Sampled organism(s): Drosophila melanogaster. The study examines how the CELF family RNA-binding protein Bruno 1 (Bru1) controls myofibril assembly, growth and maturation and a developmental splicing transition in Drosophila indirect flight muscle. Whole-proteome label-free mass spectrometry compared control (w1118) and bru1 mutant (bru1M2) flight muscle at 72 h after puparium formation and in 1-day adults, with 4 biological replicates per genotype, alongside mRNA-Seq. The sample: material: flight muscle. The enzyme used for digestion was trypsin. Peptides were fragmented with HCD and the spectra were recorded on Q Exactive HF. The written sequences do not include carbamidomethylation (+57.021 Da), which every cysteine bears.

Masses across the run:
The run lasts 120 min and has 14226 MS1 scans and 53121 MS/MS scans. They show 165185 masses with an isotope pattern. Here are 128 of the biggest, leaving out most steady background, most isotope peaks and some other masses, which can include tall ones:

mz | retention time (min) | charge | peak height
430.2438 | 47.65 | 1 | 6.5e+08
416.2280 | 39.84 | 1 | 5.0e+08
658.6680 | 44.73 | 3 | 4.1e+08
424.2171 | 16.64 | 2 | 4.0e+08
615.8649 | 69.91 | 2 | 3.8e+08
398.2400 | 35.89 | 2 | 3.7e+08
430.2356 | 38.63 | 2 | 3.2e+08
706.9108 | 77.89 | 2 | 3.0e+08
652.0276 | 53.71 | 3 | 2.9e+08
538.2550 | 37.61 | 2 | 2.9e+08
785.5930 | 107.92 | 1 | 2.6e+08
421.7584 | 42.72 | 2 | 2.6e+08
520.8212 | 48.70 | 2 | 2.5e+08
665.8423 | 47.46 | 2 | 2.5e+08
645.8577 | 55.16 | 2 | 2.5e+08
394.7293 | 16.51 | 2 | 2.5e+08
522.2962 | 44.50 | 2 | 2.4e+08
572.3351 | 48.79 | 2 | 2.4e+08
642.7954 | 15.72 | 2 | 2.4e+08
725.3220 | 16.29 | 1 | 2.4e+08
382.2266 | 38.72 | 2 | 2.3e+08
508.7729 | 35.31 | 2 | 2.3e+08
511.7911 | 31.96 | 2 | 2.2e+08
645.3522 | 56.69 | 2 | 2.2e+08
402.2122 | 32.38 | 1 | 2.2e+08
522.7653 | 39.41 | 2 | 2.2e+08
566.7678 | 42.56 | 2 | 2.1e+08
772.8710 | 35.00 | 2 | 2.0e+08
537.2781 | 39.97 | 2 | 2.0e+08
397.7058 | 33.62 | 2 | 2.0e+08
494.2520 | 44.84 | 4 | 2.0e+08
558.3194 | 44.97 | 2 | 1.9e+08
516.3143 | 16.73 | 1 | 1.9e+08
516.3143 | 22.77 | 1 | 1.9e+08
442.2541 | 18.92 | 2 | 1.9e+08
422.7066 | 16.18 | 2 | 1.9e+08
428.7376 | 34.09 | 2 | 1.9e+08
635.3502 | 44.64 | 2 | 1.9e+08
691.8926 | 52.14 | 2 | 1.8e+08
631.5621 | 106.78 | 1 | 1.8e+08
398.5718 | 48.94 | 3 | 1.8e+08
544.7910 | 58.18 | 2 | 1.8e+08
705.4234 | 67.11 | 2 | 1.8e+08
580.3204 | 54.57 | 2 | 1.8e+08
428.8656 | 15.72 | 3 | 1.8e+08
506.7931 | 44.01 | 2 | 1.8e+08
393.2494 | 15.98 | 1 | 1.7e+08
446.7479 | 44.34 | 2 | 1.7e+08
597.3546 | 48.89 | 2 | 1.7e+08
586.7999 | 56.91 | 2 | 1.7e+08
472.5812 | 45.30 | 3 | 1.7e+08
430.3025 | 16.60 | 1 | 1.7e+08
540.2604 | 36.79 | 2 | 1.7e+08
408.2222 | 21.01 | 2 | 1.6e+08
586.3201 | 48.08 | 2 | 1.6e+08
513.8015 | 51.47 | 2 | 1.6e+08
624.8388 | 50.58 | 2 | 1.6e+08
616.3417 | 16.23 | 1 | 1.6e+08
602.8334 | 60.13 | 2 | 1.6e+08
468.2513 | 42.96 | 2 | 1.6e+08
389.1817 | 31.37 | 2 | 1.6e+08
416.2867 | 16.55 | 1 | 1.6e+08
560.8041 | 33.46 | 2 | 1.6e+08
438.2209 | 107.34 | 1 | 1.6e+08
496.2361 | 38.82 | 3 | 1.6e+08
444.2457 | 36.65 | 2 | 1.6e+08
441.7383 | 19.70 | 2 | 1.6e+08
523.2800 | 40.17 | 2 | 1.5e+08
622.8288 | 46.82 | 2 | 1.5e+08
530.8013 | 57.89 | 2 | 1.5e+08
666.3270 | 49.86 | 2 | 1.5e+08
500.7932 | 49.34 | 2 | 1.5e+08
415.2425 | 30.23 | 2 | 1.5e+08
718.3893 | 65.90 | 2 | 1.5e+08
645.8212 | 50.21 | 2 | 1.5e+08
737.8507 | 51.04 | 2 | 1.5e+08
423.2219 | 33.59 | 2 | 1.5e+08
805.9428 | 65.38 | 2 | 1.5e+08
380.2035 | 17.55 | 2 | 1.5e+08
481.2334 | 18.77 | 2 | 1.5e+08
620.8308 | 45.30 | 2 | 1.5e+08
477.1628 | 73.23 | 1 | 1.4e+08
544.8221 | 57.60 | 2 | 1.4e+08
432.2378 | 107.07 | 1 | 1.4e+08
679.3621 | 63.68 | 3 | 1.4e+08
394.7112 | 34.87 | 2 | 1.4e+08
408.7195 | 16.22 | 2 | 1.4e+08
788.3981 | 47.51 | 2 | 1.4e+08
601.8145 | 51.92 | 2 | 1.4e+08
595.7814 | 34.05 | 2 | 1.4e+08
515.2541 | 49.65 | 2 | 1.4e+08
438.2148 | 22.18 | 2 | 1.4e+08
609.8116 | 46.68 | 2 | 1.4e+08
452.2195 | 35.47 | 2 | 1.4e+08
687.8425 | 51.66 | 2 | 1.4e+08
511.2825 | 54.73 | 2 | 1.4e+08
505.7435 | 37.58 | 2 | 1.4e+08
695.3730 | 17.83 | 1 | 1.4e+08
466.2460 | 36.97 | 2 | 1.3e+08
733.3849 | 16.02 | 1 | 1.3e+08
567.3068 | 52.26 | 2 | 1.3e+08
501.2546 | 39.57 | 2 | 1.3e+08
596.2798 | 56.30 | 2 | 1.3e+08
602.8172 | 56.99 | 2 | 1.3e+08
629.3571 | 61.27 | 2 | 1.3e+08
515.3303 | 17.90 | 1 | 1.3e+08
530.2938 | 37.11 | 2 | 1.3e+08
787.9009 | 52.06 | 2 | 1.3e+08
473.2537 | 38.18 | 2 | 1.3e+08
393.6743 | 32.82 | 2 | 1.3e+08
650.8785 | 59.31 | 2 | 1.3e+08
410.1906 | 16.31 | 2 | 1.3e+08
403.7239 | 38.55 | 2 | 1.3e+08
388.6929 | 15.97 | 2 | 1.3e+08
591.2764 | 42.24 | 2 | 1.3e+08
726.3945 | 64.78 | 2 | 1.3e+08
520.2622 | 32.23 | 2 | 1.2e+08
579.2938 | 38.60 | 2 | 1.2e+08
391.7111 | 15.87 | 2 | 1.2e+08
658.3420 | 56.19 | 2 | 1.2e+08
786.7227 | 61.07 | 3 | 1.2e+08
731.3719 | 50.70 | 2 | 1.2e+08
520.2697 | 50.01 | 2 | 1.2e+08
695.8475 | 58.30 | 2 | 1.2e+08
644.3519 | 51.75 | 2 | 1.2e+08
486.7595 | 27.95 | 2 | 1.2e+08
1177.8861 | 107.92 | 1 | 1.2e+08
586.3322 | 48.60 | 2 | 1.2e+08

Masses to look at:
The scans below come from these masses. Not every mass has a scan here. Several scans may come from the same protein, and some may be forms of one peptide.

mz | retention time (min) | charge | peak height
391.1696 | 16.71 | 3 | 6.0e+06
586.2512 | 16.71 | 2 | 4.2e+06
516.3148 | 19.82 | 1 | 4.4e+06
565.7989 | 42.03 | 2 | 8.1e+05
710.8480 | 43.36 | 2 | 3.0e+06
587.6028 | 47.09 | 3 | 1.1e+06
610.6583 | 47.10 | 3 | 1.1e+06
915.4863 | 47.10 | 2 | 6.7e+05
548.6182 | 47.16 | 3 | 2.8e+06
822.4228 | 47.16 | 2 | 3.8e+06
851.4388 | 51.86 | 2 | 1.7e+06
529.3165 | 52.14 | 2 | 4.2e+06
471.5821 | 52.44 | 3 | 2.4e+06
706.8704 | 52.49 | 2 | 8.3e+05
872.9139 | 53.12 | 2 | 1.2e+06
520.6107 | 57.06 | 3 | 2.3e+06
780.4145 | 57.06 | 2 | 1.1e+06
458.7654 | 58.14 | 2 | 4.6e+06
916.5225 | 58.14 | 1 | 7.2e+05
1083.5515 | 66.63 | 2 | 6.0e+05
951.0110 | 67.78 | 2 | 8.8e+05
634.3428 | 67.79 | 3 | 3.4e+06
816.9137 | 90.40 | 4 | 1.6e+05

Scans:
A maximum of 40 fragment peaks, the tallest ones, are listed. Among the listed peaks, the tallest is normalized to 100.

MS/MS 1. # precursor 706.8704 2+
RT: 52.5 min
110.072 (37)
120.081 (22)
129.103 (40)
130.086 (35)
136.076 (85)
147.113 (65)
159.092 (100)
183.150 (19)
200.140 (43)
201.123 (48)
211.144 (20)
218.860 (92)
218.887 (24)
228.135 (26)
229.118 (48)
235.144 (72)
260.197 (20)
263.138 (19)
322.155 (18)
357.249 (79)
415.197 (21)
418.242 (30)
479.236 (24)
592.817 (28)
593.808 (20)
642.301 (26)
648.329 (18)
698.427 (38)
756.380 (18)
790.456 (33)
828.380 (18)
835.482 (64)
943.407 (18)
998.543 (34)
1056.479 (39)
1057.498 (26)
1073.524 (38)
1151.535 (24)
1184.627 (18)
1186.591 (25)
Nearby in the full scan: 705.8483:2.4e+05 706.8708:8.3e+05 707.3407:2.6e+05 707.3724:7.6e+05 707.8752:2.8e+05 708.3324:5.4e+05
Proposed sequence: VEWYHNNLPLK
Match confidence: 0.99
Other possibilities: none
Source protein: Titin (sls, Q9I7U4)
Interpreted peaks: 147.11 = y1 | 260.20 = y2 | 357.25 = y3 | 698.43 = y6 | 835.48 = y7 | 418.24 = y7^2 | 998.54 = y8 | 1184.63 = y9 | 592.82 = y9^2 | 229.12 = b2 | 415.20 = b3 | 943.41 = b7 | 1056.48 = b8 | 129.10 = y1-18 | 130.09 = y1-17 | 648.33 = y10-18^2 | 201.12 = a2 | 183.15 = int. LP-28 | 200.14 = int. NL-28 | 211.14 = int. LP | 228.14 = int. NL | 479.24 = int. HNNL | 110.07 = H immonium | 136.08 = Y immonium | 159.09 = W immonium

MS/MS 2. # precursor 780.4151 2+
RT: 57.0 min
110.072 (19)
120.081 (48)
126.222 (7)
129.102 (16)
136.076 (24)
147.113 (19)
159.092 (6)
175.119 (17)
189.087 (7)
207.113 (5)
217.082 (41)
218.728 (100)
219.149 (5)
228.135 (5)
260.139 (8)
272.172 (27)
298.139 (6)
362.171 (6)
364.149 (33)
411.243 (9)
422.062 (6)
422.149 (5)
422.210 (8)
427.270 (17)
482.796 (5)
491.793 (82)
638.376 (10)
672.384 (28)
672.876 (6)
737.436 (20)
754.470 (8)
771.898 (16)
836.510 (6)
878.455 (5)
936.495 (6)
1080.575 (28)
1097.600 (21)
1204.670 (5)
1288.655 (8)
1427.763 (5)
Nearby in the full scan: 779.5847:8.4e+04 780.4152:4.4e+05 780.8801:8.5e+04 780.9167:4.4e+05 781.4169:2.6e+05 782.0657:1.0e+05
Proposed sequence: SEFVDEVVNIRPR
Match confidence: 0.99
Other possibilities: none
Source protein: Titin (sls, Q9I7U4)
Interpreted peaks: 175.12 = y1 | 272.17 = y2 | 754.47 = y6 | 427.27 = y7^2 | 491.79 = y8^2 | 1097.60 = y9 | 217.08 = b2 | 364.15 = b3 | 1288.66 = b11 | 411.24 = y3-17 | 638.38 = y5-17 | 737.44 = y6-17 | 836.51 = y7-17 | 1080.58 = y9-17 | 189.09 = a2 | 771.90 = parent-17^2 | 228.14 = int. NI | 362.17 = int. FVD | 120.08 = F immonium

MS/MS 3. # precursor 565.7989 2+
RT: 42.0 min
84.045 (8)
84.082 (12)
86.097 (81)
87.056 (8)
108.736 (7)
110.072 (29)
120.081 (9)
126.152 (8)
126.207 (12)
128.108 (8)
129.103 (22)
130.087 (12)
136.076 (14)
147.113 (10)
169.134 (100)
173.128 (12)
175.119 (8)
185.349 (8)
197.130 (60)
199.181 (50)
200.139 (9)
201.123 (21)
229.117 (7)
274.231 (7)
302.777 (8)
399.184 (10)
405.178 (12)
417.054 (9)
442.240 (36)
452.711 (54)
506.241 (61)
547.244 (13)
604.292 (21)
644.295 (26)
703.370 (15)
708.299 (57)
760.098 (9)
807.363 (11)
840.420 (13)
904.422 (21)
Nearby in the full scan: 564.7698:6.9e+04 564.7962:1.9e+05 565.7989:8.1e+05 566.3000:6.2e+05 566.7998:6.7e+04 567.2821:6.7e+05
Proposed sequence: LIPVSDPSM(+15.99)R
Match confidence: 0.99
Other possibilities: none
Source protein: Titin (sls, Q9I7U4)
Interpreted peaks: 175.12 = y1 | 506.24 = y4 | 708.30 = y6 | 807.36 = y7 | 904.42 = y8 | 452.71 = y8^2 | 442.24 = y4-64 | 840.42 = y8-64 | 199.18 = a2 | 86.10 = L/I immonium

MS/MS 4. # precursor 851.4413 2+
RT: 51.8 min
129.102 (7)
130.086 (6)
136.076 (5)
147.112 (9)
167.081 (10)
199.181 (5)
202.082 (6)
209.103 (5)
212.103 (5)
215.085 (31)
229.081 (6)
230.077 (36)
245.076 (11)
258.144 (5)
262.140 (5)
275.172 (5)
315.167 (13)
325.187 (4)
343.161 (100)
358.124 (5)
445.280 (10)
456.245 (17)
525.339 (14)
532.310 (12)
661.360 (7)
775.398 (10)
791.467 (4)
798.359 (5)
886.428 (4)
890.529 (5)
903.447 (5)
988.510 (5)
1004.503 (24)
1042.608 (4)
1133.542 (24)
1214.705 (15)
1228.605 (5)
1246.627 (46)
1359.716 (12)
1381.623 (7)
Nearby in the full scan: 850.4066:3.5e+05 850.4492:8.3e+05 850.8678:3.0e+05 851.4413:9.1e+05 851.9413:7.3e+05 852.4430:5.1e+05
Proposed sequence: NDLILETQNESGLQK
Match confidence: 0.99
Other possibilities: none
Source protein: Titin (sls, Q9I7U4)
Interpreted peaks: 147.11 = y1 | 275.17 = y2 | 445.28 = y4 | 532.31 = y5 | 661.36 = y6 | 775.40 = y7 | 903.45 = y8 | 1004.50 = y9 | 1133.54 = y10 | 1246.63 = y11 | 1359.72 = y12 | 230.08 = b2 | 343.16 = b3 | 456.25 = b4 | 129.10 = y1-18 | 130.09 = y1-17 | 258.14 = y2-17 | 886.43 = y8-17 | 1228.61 = y11-18 | 202.08 = a2 | 315.17 = a3

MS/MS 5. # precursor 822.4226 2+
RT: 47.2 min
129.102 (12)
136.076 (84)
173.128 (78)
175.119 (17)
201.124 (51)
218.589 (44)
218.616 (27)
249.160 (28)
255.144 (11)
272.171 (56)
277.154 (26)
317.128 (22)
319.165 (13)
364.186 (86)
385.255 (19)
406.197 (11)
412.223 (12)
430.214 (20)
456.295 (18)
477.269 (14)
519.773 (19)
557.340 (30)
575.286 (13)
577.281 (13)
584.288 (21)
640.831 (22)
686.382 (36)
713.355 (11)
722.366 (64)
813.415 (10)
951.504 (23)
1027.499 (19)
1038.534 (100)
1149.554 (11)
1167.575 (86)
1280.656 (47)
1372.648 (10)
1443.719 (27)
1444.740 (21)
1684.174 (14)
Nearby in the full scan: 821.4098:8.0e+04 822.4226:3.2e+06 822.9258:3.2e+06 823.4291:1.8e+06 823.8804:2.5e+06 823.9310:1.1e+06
Proposed sequence: SIYLESQHETALPR
Match confidence: 0.99
Other possibilities: none
Source protein: Titin (sls, Q9I7U4)
Interpreted peaks: 175.12 = y1 | 272.17 = y2 | 385.26 = y3 | 456.30 = y4 | 557.34 = y5 | 686.38 = y6 | 412.22 = y7^2 | 951.50 = y8 | 1038.53 = y9 | 519.77 = y9^2 | 1167.58 = y10 | 584.29 = y10^2 | 1280.66 = y11 | 640.83 = y11^2 | 1443.72 = y12 | 722.37 = y12^2 | 201.12 = b2 | 364.19 = b3 | 477.27 = b4 | 255.14 = y2-17 | 1149.55 = y10-18 | 575.29 = y10-18^2 | 713.36 = y12-18^2 | 173.13 = a2 | 813.42 = parent-18^2 | 249.16 = int. IY-28 | 277.15 = int. IY | 406.20 = int. YLE | 136.08 = Y immonium

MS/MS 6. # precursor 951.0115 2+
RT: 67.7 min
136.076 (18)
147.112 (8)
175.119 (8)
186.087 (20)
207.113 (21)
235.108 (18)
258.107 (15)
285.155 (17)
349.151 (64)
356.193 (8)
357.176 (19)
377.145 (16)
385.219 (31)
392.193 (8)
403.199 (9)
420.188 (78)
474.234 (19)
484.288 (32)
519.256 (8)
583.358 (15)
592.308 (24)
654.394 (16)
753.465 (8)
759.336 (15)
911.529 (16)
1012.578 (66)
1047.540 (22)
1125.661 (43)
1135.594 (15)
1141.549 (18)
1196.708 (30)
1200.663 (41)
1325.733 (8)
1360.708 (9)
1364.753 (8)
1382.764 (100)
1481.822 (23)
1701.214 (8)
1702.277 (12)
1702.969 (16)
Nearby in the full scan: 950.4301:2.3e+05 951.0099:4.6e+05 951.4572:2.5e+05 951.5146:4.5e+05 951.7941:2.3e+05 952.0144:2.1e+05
Proposed sequence: AYNAVGEAITSAVAVVHTK
Match confidence: 0.99
Other possibilities: none
Source protein: Titin (sls, Q9I7U4)
Interpreted peaks: 147.11 = y1 | 385.22 = y3 | 484.29 = y4 | 583.36 = y5 | 654.39 = y6 | 753.47 = y7 | 911.53 = y9 | 1012.58 = y10 | 1125.66 = y11 | 1196.71 = y12 | 1325.73 = y13 | 1382.76 = y14 | 1481.82 = y15 | 235.11 = b2 | 349.15 = b3 | 420.19 = b4 | 519.26 = b5 | 1364.75 = y14-18 | 759.34 = b8-17 | 207.11 = a2 | 392.19 = a4 | 186.09 = int. NA | 258.11 = int. GEA | 285.16 = int. NAV | 357.18 = int. AVGE | 136.08 = Y immonium

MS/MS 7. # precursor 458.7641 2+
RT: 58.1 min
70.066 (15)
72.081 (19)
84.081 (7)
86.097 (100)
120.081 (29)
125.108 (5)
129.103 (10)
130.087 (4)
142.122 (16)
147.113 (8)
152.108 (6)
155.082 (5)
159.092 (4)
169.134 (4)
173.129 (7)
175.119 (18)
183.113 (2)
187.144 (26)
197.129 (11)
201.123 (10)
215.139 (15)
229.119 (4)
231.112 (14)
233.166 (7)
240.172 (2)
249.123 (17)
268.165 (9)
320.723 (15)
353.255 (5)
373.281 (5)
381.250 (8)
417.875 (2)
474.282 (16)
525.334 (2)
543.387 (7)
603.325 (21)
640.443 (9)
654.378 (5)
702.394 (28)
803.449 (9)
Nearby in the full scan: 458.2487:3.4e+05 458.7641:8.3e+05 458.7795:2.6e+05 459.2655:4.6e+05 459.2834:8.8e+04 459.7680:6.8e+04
Proposed sequence: LTVEWLR
Match confidence: 0.90
Other possibilities: none
Source protein: Titin (sls, Q9I7U4)
Interpreted peaks: 175.12 = y1 | 474.28 = y3 | 603.33 = y4 | 702.39 = y5 | 803.45 = y6 | 215.14 = b2 | 197.13 = b2-18 | 187.14 = a2 | 173.13 = int. TV-28 | 183.11 = int. TV-18 | 201.12 = int. TV | 229.12 = int. VE | 72.08 = V immonium | 86.10 = L/I immonium | 159.09 = W immonium

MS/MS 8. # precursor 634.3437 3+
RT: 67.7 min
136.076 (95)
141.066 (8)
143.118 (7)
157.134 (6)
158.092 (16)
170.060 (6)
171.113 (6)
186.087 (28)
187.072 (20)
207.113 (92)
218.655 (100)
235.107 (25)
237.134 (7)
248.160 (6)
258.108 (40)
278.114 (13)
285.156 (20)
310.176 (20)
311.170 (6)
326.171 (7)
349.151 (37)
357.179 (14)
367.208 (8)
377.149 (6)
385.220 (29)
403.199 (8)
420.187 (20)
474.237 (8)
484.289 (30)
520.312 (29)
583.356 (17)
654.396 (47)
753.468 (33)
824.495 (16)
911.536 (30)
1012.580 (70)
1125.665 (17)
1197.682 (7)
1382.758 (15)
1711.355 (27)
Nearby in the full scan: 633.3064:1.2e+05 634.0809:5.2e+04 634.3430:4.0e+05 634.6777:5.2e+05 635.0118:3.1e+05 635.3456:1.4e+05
Same neutral mass as scan 6, at another charge and at about the same time. Shared peaks include scan 6's y4, y5, y6, y7, y9, y10, y11 and y14.
Proposed sequence: AYNAVGEAITSAVAVVHTK
Match confidence: 0.99
Other possibilities: none
Source protein: Titin (sls, Q9I7U4)
Interpreted peaks: 248.16 = y2 | 385.22 = y3 | 484.29 = y4 | 583.36 = y5 | 654.40 = y6 | 753.47 = y7 | 824.50 = y8 | 911.54 = y9 | 1012.58 = y10 | 1125.67 = y11 | 1382.76 = y14 | 235.11 = b2 | 349.15 = b3 | 420.19 = b4 | 367.21 = y3-18 | 207.11 = a2 | 143.12 = int. AV-28 | 158.09 = int. NA-28 | 171.11 = int. AV | 186.09 = int. NA | 187.07 = int. GE | 237.13 = int. VH | 258.11 = int. GEA | 278.11 = int. YN | 285.16 = int. NAV | 357.18 = int. AVGE | 136.08 = Y immonium

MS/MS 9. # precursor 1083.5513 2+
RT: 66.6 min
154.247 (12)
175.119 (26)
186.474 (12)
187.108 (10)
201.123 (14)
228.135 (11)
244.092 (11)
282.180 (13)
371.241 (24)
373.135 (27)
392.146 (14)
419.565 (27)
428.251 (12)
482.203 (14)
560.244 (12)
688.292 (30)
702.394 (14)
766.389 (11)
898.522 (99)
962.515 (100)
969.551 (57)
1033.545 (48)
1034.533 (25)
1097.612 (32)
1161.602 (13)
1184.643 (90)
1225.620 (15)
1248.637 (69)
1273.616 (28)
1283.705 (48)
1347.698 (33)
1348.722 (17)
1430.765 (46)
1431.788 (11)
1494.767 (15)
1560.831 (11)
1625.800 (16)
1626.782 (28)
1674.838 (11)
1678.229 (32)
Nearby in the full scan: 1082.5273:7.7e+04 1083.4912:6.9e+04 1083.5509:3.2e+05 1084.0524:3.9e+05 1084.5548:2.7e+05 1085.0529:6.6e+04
Proposed sequence: ISVQDEFVSQAPVFTM(+15.99)PVR
Match confidence: 0.99
Other possibilities: none
Source protein: Titin (sls, Q9I7U4)
Interpreted peaks: 175.12 = y1 | 371.24 = y3 | 766.39 = y6 | 962.52 = y8 | 1033.55 = y9 | 1161.60 = y10 | 1248.64 = y11 | 1347.70 = y12 | 1494.77 = y13 | 201.12 = b2 | 428.25 = b4 | 702.39 = y6-64 | 969.55 = y9-64 | 1097.61 = y10-64 | 1184.64 = y11-64 | 1283.71 = y12-64 | 1674.84 = y15-64 | 282.18 = b3-18 | 373.14 = int. QDE | 392.15 = int. DEF

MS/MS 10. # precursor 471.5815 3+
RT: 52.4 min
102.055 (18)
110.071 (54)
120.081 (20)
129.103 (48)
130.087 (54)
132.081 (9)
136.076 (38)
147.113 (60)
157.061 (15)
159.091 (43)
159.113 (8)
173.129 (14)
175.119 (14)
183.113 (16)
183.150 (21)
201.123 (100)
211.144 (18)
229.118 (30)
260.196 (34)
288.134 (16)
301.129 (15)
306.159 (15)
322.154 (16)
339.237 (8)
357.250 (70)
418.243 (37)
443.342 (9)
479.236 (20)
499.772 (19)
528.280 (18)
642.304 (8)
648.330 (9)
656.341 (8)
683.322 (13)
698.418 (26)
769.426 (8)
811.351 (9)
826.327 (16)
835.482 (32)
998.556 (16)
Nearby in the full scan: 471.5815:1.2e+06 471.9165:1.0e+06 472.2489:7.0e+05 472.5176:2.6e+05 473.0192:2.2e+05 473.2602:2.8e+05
The same neutral mass as scan 1, in a different charge state and at about the same time. Shared peaks include that scan's b2, y1, y2, y3, y6, y7 and y7^2.
Proposed sequence: VEWYHNNLPLK
Match confidence: 0.99
Other possibilities: none
Source protein: Titin (sls, Q9I7U4)
Interpreted peaks: 147.11 = y1 | 260.20 = y2 | 357.25 = y3 | 698.42 = y6 | 835.48 = y7 | 418.24 = y7^2 | 499.77 = y8^2 | 229.12 = b2 | 129.10 = y1-18 | 130.09 = y1-17 | 339.24 = y3-18 | 648.33 = y10-18^2 | 811.35 = b6-18 | 201.12 = a2 | 183.15 = int. LP-28 | 211.14 = int. LP | 301.13 = int. YH | 479.24 = int. HNNL | 102.06 = E immonium | 110.07 = H immonium | 136.08 = Y immonium | 159.09 = W immonium

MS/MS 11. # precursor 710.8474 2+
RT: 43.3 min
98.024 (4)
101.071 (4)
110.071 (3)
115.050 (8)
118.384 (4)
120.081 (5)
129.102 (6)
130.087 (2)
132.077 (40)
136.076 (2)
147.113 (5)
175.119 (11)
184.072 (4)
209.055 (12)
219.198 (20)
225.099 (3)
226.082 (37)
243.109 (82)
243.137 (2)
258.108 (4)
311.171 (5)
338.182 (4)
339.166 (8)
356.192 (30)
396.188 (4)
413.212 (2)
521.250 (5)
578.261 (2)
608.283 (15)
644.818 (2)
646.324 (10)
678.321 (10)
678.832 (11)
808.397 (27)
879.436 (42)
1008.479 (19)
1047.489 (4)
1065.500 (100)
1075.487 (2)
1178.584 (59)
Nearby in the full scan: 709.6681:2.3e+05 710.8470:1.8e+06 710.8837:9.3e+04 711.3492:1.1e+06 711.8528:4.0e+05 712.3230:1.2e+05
Proposed sequence: NQLGEAVTSCSVR
Match confidence: 0.99
Other possibilities: none
Source protein: Titin (sls, Q9I7U4)
Interpreted peaks: 175.12 = y1 | 521.25 = y4 | 608.28 = y5 | 808.40 = y7 | 879.44 = y8 | 1008.48 = y9 | 1065.50 = y10 | 1178.58 = y11 | 243.11 = b2 | 356.19 = b3 | 413.21 = b4 | 1047.49 = y10-18 | 644.82 = y12-18^2 | 225.10 = b2-18 | 226.08 = b2-17 | 338.18 = b3-18 | 339.17 = b3-17 | 396.19 = b4-17 | 258.11 = int. GEA | 101.07 = Q immonium

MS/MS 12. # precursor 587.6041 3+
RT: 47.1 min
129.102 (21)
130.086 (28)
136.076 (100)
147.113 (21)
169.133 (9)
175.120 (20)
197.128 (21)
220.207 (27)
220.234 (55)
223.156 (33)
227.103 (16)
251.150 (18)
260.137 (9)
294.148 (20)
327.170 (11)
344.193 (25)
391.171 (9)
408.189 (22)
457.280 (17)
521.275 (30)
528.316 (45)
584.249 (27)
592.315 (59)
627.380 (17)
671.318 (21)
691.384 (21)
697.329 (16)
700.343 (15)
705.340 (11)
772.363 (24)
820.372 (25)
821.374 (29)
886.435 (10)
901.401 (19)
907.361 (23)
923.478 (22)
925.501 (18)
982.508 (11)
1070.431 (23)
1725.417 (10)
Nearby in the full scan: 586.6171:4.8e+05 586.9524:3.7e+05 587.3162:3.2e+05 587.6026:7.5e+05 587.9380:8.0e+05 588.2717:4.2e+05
Proposed sequence: TTTM(+15.99)HDFGYVALNM(+15.99)K
Match confidence: 0.99
Other possibilities: none
Source protein: Titin (sls, Q9I7U4)
Interpreted peaks: 147.11 = y1 | 294.15 = y2 | 408.19 = y3 | 521.28 = y4 | 592.32 = y5 | 691.38 = y6 | 907.36 = b8 | 1070.43 = b9 | 129.10 = y1-18 | 130.09 = y1-17 | 344.19 = y3-64 | 391.17 = y3-17 | 457.28 = y4-64 | 528.32 = y5-64 | 627.38 = y6-64 | 821.37 = y14-18^2 | 136.08 = Y immonium

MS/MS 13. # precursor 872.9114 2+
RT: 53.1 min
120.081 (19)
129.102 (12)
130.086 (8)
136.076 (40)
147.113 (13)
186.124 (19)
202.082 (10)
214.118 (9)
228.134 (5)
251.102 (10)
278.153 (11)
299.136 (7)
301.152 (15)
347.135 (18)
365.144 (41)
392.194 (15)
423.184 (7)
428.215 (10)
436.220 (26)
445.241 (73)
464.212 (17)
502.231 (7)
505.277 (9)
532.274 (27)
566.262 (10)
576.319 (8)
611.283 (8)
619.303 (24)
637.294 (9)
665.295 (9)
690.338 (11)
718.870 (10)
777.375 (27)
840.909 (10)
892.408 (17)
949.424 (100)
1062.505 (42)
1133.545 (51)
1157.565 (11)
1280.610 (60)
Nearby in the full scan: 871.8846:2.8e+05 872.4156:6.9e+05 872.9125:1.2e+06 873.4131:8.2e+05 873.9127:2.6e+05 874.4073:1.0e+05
Proposed sequence: YSNVFAIGDSASSPNSK selected as M+1
Match confidence: 0.90
Other possibilities: none
Interpreted peaks: 147.11 = y1 | 445.24 = y4 | 532.27 = y5 | 619.30 = y6 | 690.34 = y7 | 777.38 = y8 | 892.41 = y9 | 949.42 = y10 | 1062.51 = y11 | 1133.55 = y12 | 1280.61 = y13 | 251.10 = b2 | 365.14 = b3 | 464.21 = b4 | 611.28 = b5 | 129.10 = y1-18 | 130.09 = y1-17 | 428.22 = y4-17 | 347.14 = b3-18 | 665.30 = b6-17 | 436.22 = a4 | 186.12 = int. NV-28 | 202.08 = int. SN | 214.12 = int. NV | 299.14 = int. SPN | 301.15 = int. SNV | 120.08 = F immonium | 136.08 = Y immonium

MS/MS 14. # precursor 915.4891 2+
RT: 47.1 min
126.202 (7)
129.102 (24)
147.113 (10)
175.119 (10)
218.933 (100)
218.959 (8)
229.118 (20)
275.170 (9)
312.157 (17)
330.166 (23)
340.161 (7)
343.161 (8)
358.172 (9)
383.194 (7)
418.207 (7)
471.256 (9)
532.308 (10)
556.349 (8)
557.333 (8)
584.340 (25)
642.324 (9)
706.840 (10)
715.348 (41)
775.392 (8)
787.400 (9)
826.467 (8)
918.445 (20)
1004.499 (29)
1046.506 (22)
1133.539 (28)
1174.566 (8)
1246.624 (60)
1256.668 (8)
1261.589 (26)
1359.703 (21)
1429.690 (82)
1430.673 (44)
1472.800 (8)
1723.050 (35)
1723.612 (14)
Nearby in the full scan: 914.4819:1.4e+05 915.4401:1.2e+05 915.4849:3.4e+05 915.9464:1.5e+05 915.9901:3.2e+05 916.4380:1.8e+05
Relative to scan 4, this peptide measures about 128.10 Da heavier. The peaks in common include scan 4's y1, y2, y5, y7, y9, y10, y11 and y12. Shifted by that mass: scan 4's b2 to 358.17 (b3 here), b3 to 471.26 (b4 here), b4 to 584.34 (b5 here).
Proposed sequence: KNDLILETQNESGLQK
Match confidence: 0.99
Other possibilities: none
Source protein: Titin (sls, Q9I7U4)
Interpreted peaks: 147.11 = y1 | 275.17 = y2 | 532.31 = y5 | 775.39 = y7 | 1004.50 = y9 | 1133.54 = y10 | 1246.62 = y11 | 1359.70 = y12 | 1472.80 = y13 | 358.17 = b3 | 471.26 = b4 | 584.34 = b5 | 826.47 = b7 | 129.10 = y1-18 | 340.16 = b3-18 | 343.16 = int. NDL

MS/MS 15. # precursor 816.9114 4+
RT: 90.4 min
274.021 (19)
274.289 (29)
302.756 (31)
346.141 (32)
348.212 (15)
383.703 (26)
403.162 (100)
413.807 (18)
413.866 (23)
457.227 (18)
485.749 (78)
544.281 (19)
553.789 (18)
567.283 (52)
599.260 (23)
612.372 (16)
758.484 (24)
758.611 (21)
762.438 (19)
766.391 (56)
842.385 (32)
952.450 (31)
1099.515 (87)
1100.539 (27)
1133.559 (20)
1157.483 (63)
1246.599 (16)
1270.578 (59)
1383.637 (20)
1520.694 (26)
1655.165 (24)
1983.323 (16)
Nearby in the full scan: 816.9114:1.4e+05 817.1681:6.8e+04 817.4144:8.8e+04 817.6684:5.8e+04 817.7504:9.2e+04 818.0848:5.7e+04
Proposed sequence: FRPIHDFGYVALDIVHLIAEDSGVYTCR selected as M+1
Match confidence: 0.90
Other possibilities: none
Source protein: Titin (sls, Q9I7U4)
Interpreted peaks: 599.26 = y4 | 842.39 = y7 | 1157.48 = y10 | 1270.58 = y11 | 1383.64 = y12 | 1520.69 = y13 | 766.39 = b6 | 383.70 = b6^2 | 485.75 = b8^2 | 1133.56 = b9 | 567.28 = b9^2

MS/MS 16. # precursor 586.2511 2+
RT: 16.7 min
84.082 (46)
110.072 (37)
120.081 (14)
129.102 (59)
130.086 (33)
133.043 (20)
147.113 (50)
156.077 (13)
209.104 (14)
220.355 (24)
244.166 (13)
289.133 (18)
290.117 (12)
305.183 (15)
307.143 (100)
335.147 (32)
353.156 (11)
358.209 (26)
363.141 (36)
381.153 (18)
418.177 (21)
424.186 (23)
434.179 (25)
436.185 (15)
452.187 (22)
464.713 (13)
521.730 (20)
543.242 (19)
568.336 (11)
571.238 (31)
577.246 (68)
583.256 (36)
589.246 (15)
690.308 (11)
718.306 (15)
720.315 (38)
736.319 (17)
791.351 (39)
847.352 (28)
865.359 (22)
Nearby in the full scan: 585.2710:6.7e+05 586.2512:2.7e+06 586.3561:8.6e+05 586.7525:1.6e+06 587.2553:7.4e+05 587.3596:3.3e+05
Proposed sequence: EGGHAHFECK
Match confidence: 0.99
Other possibilities: none
Source protein: Titin (sls, Q9I7U4)
Interpreted peaks: 147.11 = y1 | 307.14 = y2 | 436.19 = y3 | 583.26 = y4 | 720.32 = y5 | 791.35 = y6 | 464.71 = y7^2 | 521.73 = y9^2 | 381.15 = b4 | 452.19 = b5 | 589.25 = b6 | 736.32 = b7 | 865.36 = b8 | 129.10 = y1-18 | 130.09 = y1-17 | 289.13 = y2-18 | 290.12 = y2-17 | 418.18 = y3-18 | 363.14 = b4-18 | 434.18 = b5-18 | 571.24 = b6-18 | 718.31 = b7-18 | 847.35 = b8-18 | 353.16 = a4 | 577.25 = parent-18^2 | 209.10 = int. HA | 84.08 = K-17 immonium | 110.07 = H immonium | 120.08 = F immonium | 133.04 = C(cam) immonium

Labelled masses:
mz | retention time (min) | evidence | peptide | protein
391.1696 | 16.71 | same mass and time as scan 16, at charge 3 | EGGHAHFECK | sls
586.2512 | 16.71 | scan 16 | EGGHAHFECK | sls
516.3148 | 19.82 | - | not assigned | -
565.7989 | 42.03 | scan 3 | LIPVSDPSM(+15.99)R | sls
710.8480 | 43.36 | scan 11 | NQLGEAVTSCSVR | sls
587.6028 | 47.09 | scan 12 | TTTM(+15.99)HDFGYVALNM(+15.99)K | sls
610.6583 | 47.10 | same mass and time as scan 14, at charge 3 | KNDLILETQNESGLQK | sls
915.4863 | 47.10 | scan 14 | KNDLILETQNESGLQK | sls
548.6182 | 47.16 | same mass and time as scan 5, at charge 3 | SIYLESQHETALPR | sls
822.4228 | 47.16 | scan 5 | SIYLESQHETALPR | sls
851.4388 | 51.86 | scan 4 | NDLILETQNESGLQK | sls
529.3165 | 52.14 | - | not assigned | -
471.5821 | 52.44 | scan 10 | VEWYHNNLPLK | sls
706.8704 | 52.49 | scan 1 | VEWYHNNLPLK | sls
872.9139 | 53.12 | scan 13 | YSNVFAIGDSASSPNSK selected as M+1 | -
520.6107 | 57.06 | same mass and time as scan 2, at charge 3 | SEFVDEVVNIRPR | sls
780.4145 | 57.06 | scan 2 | SEFVDEVVNIRPR | sls
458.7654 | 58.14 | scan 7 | LTVEWLR | sls
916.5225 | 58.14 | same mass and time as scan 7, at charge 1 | LTVEWLR | sls
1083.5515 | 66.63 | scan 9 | ISVQDEFVSQAPVFTM(+15.99)PVR | sls
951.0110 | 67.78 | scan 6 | AYNAVGEAITSAVAVVHTK | sls
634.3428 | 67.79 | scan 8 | AYNAVGEAITSAVAVVHTK | sls
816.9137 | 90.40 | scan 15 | FRPIHDFGYVALDIVHLIAEDSGVYTCR selected as M+1 | sls

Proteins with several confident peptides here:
- Scans 1, 2, 3, 4, 5, 6, 7, 8, 9, 10, 11, 12, 14, 15 and 16: 13 peptides of Titin (sls, Q9I7U4). These scans cover residues 1369-1381, 1385-1400, 1413-1425, 1438-1447, 1473-1500, 1581-1601, 1634-1652, 1654-1667, 1680-1698, 1722-1728 and 1739-1753 of its 18141 residues.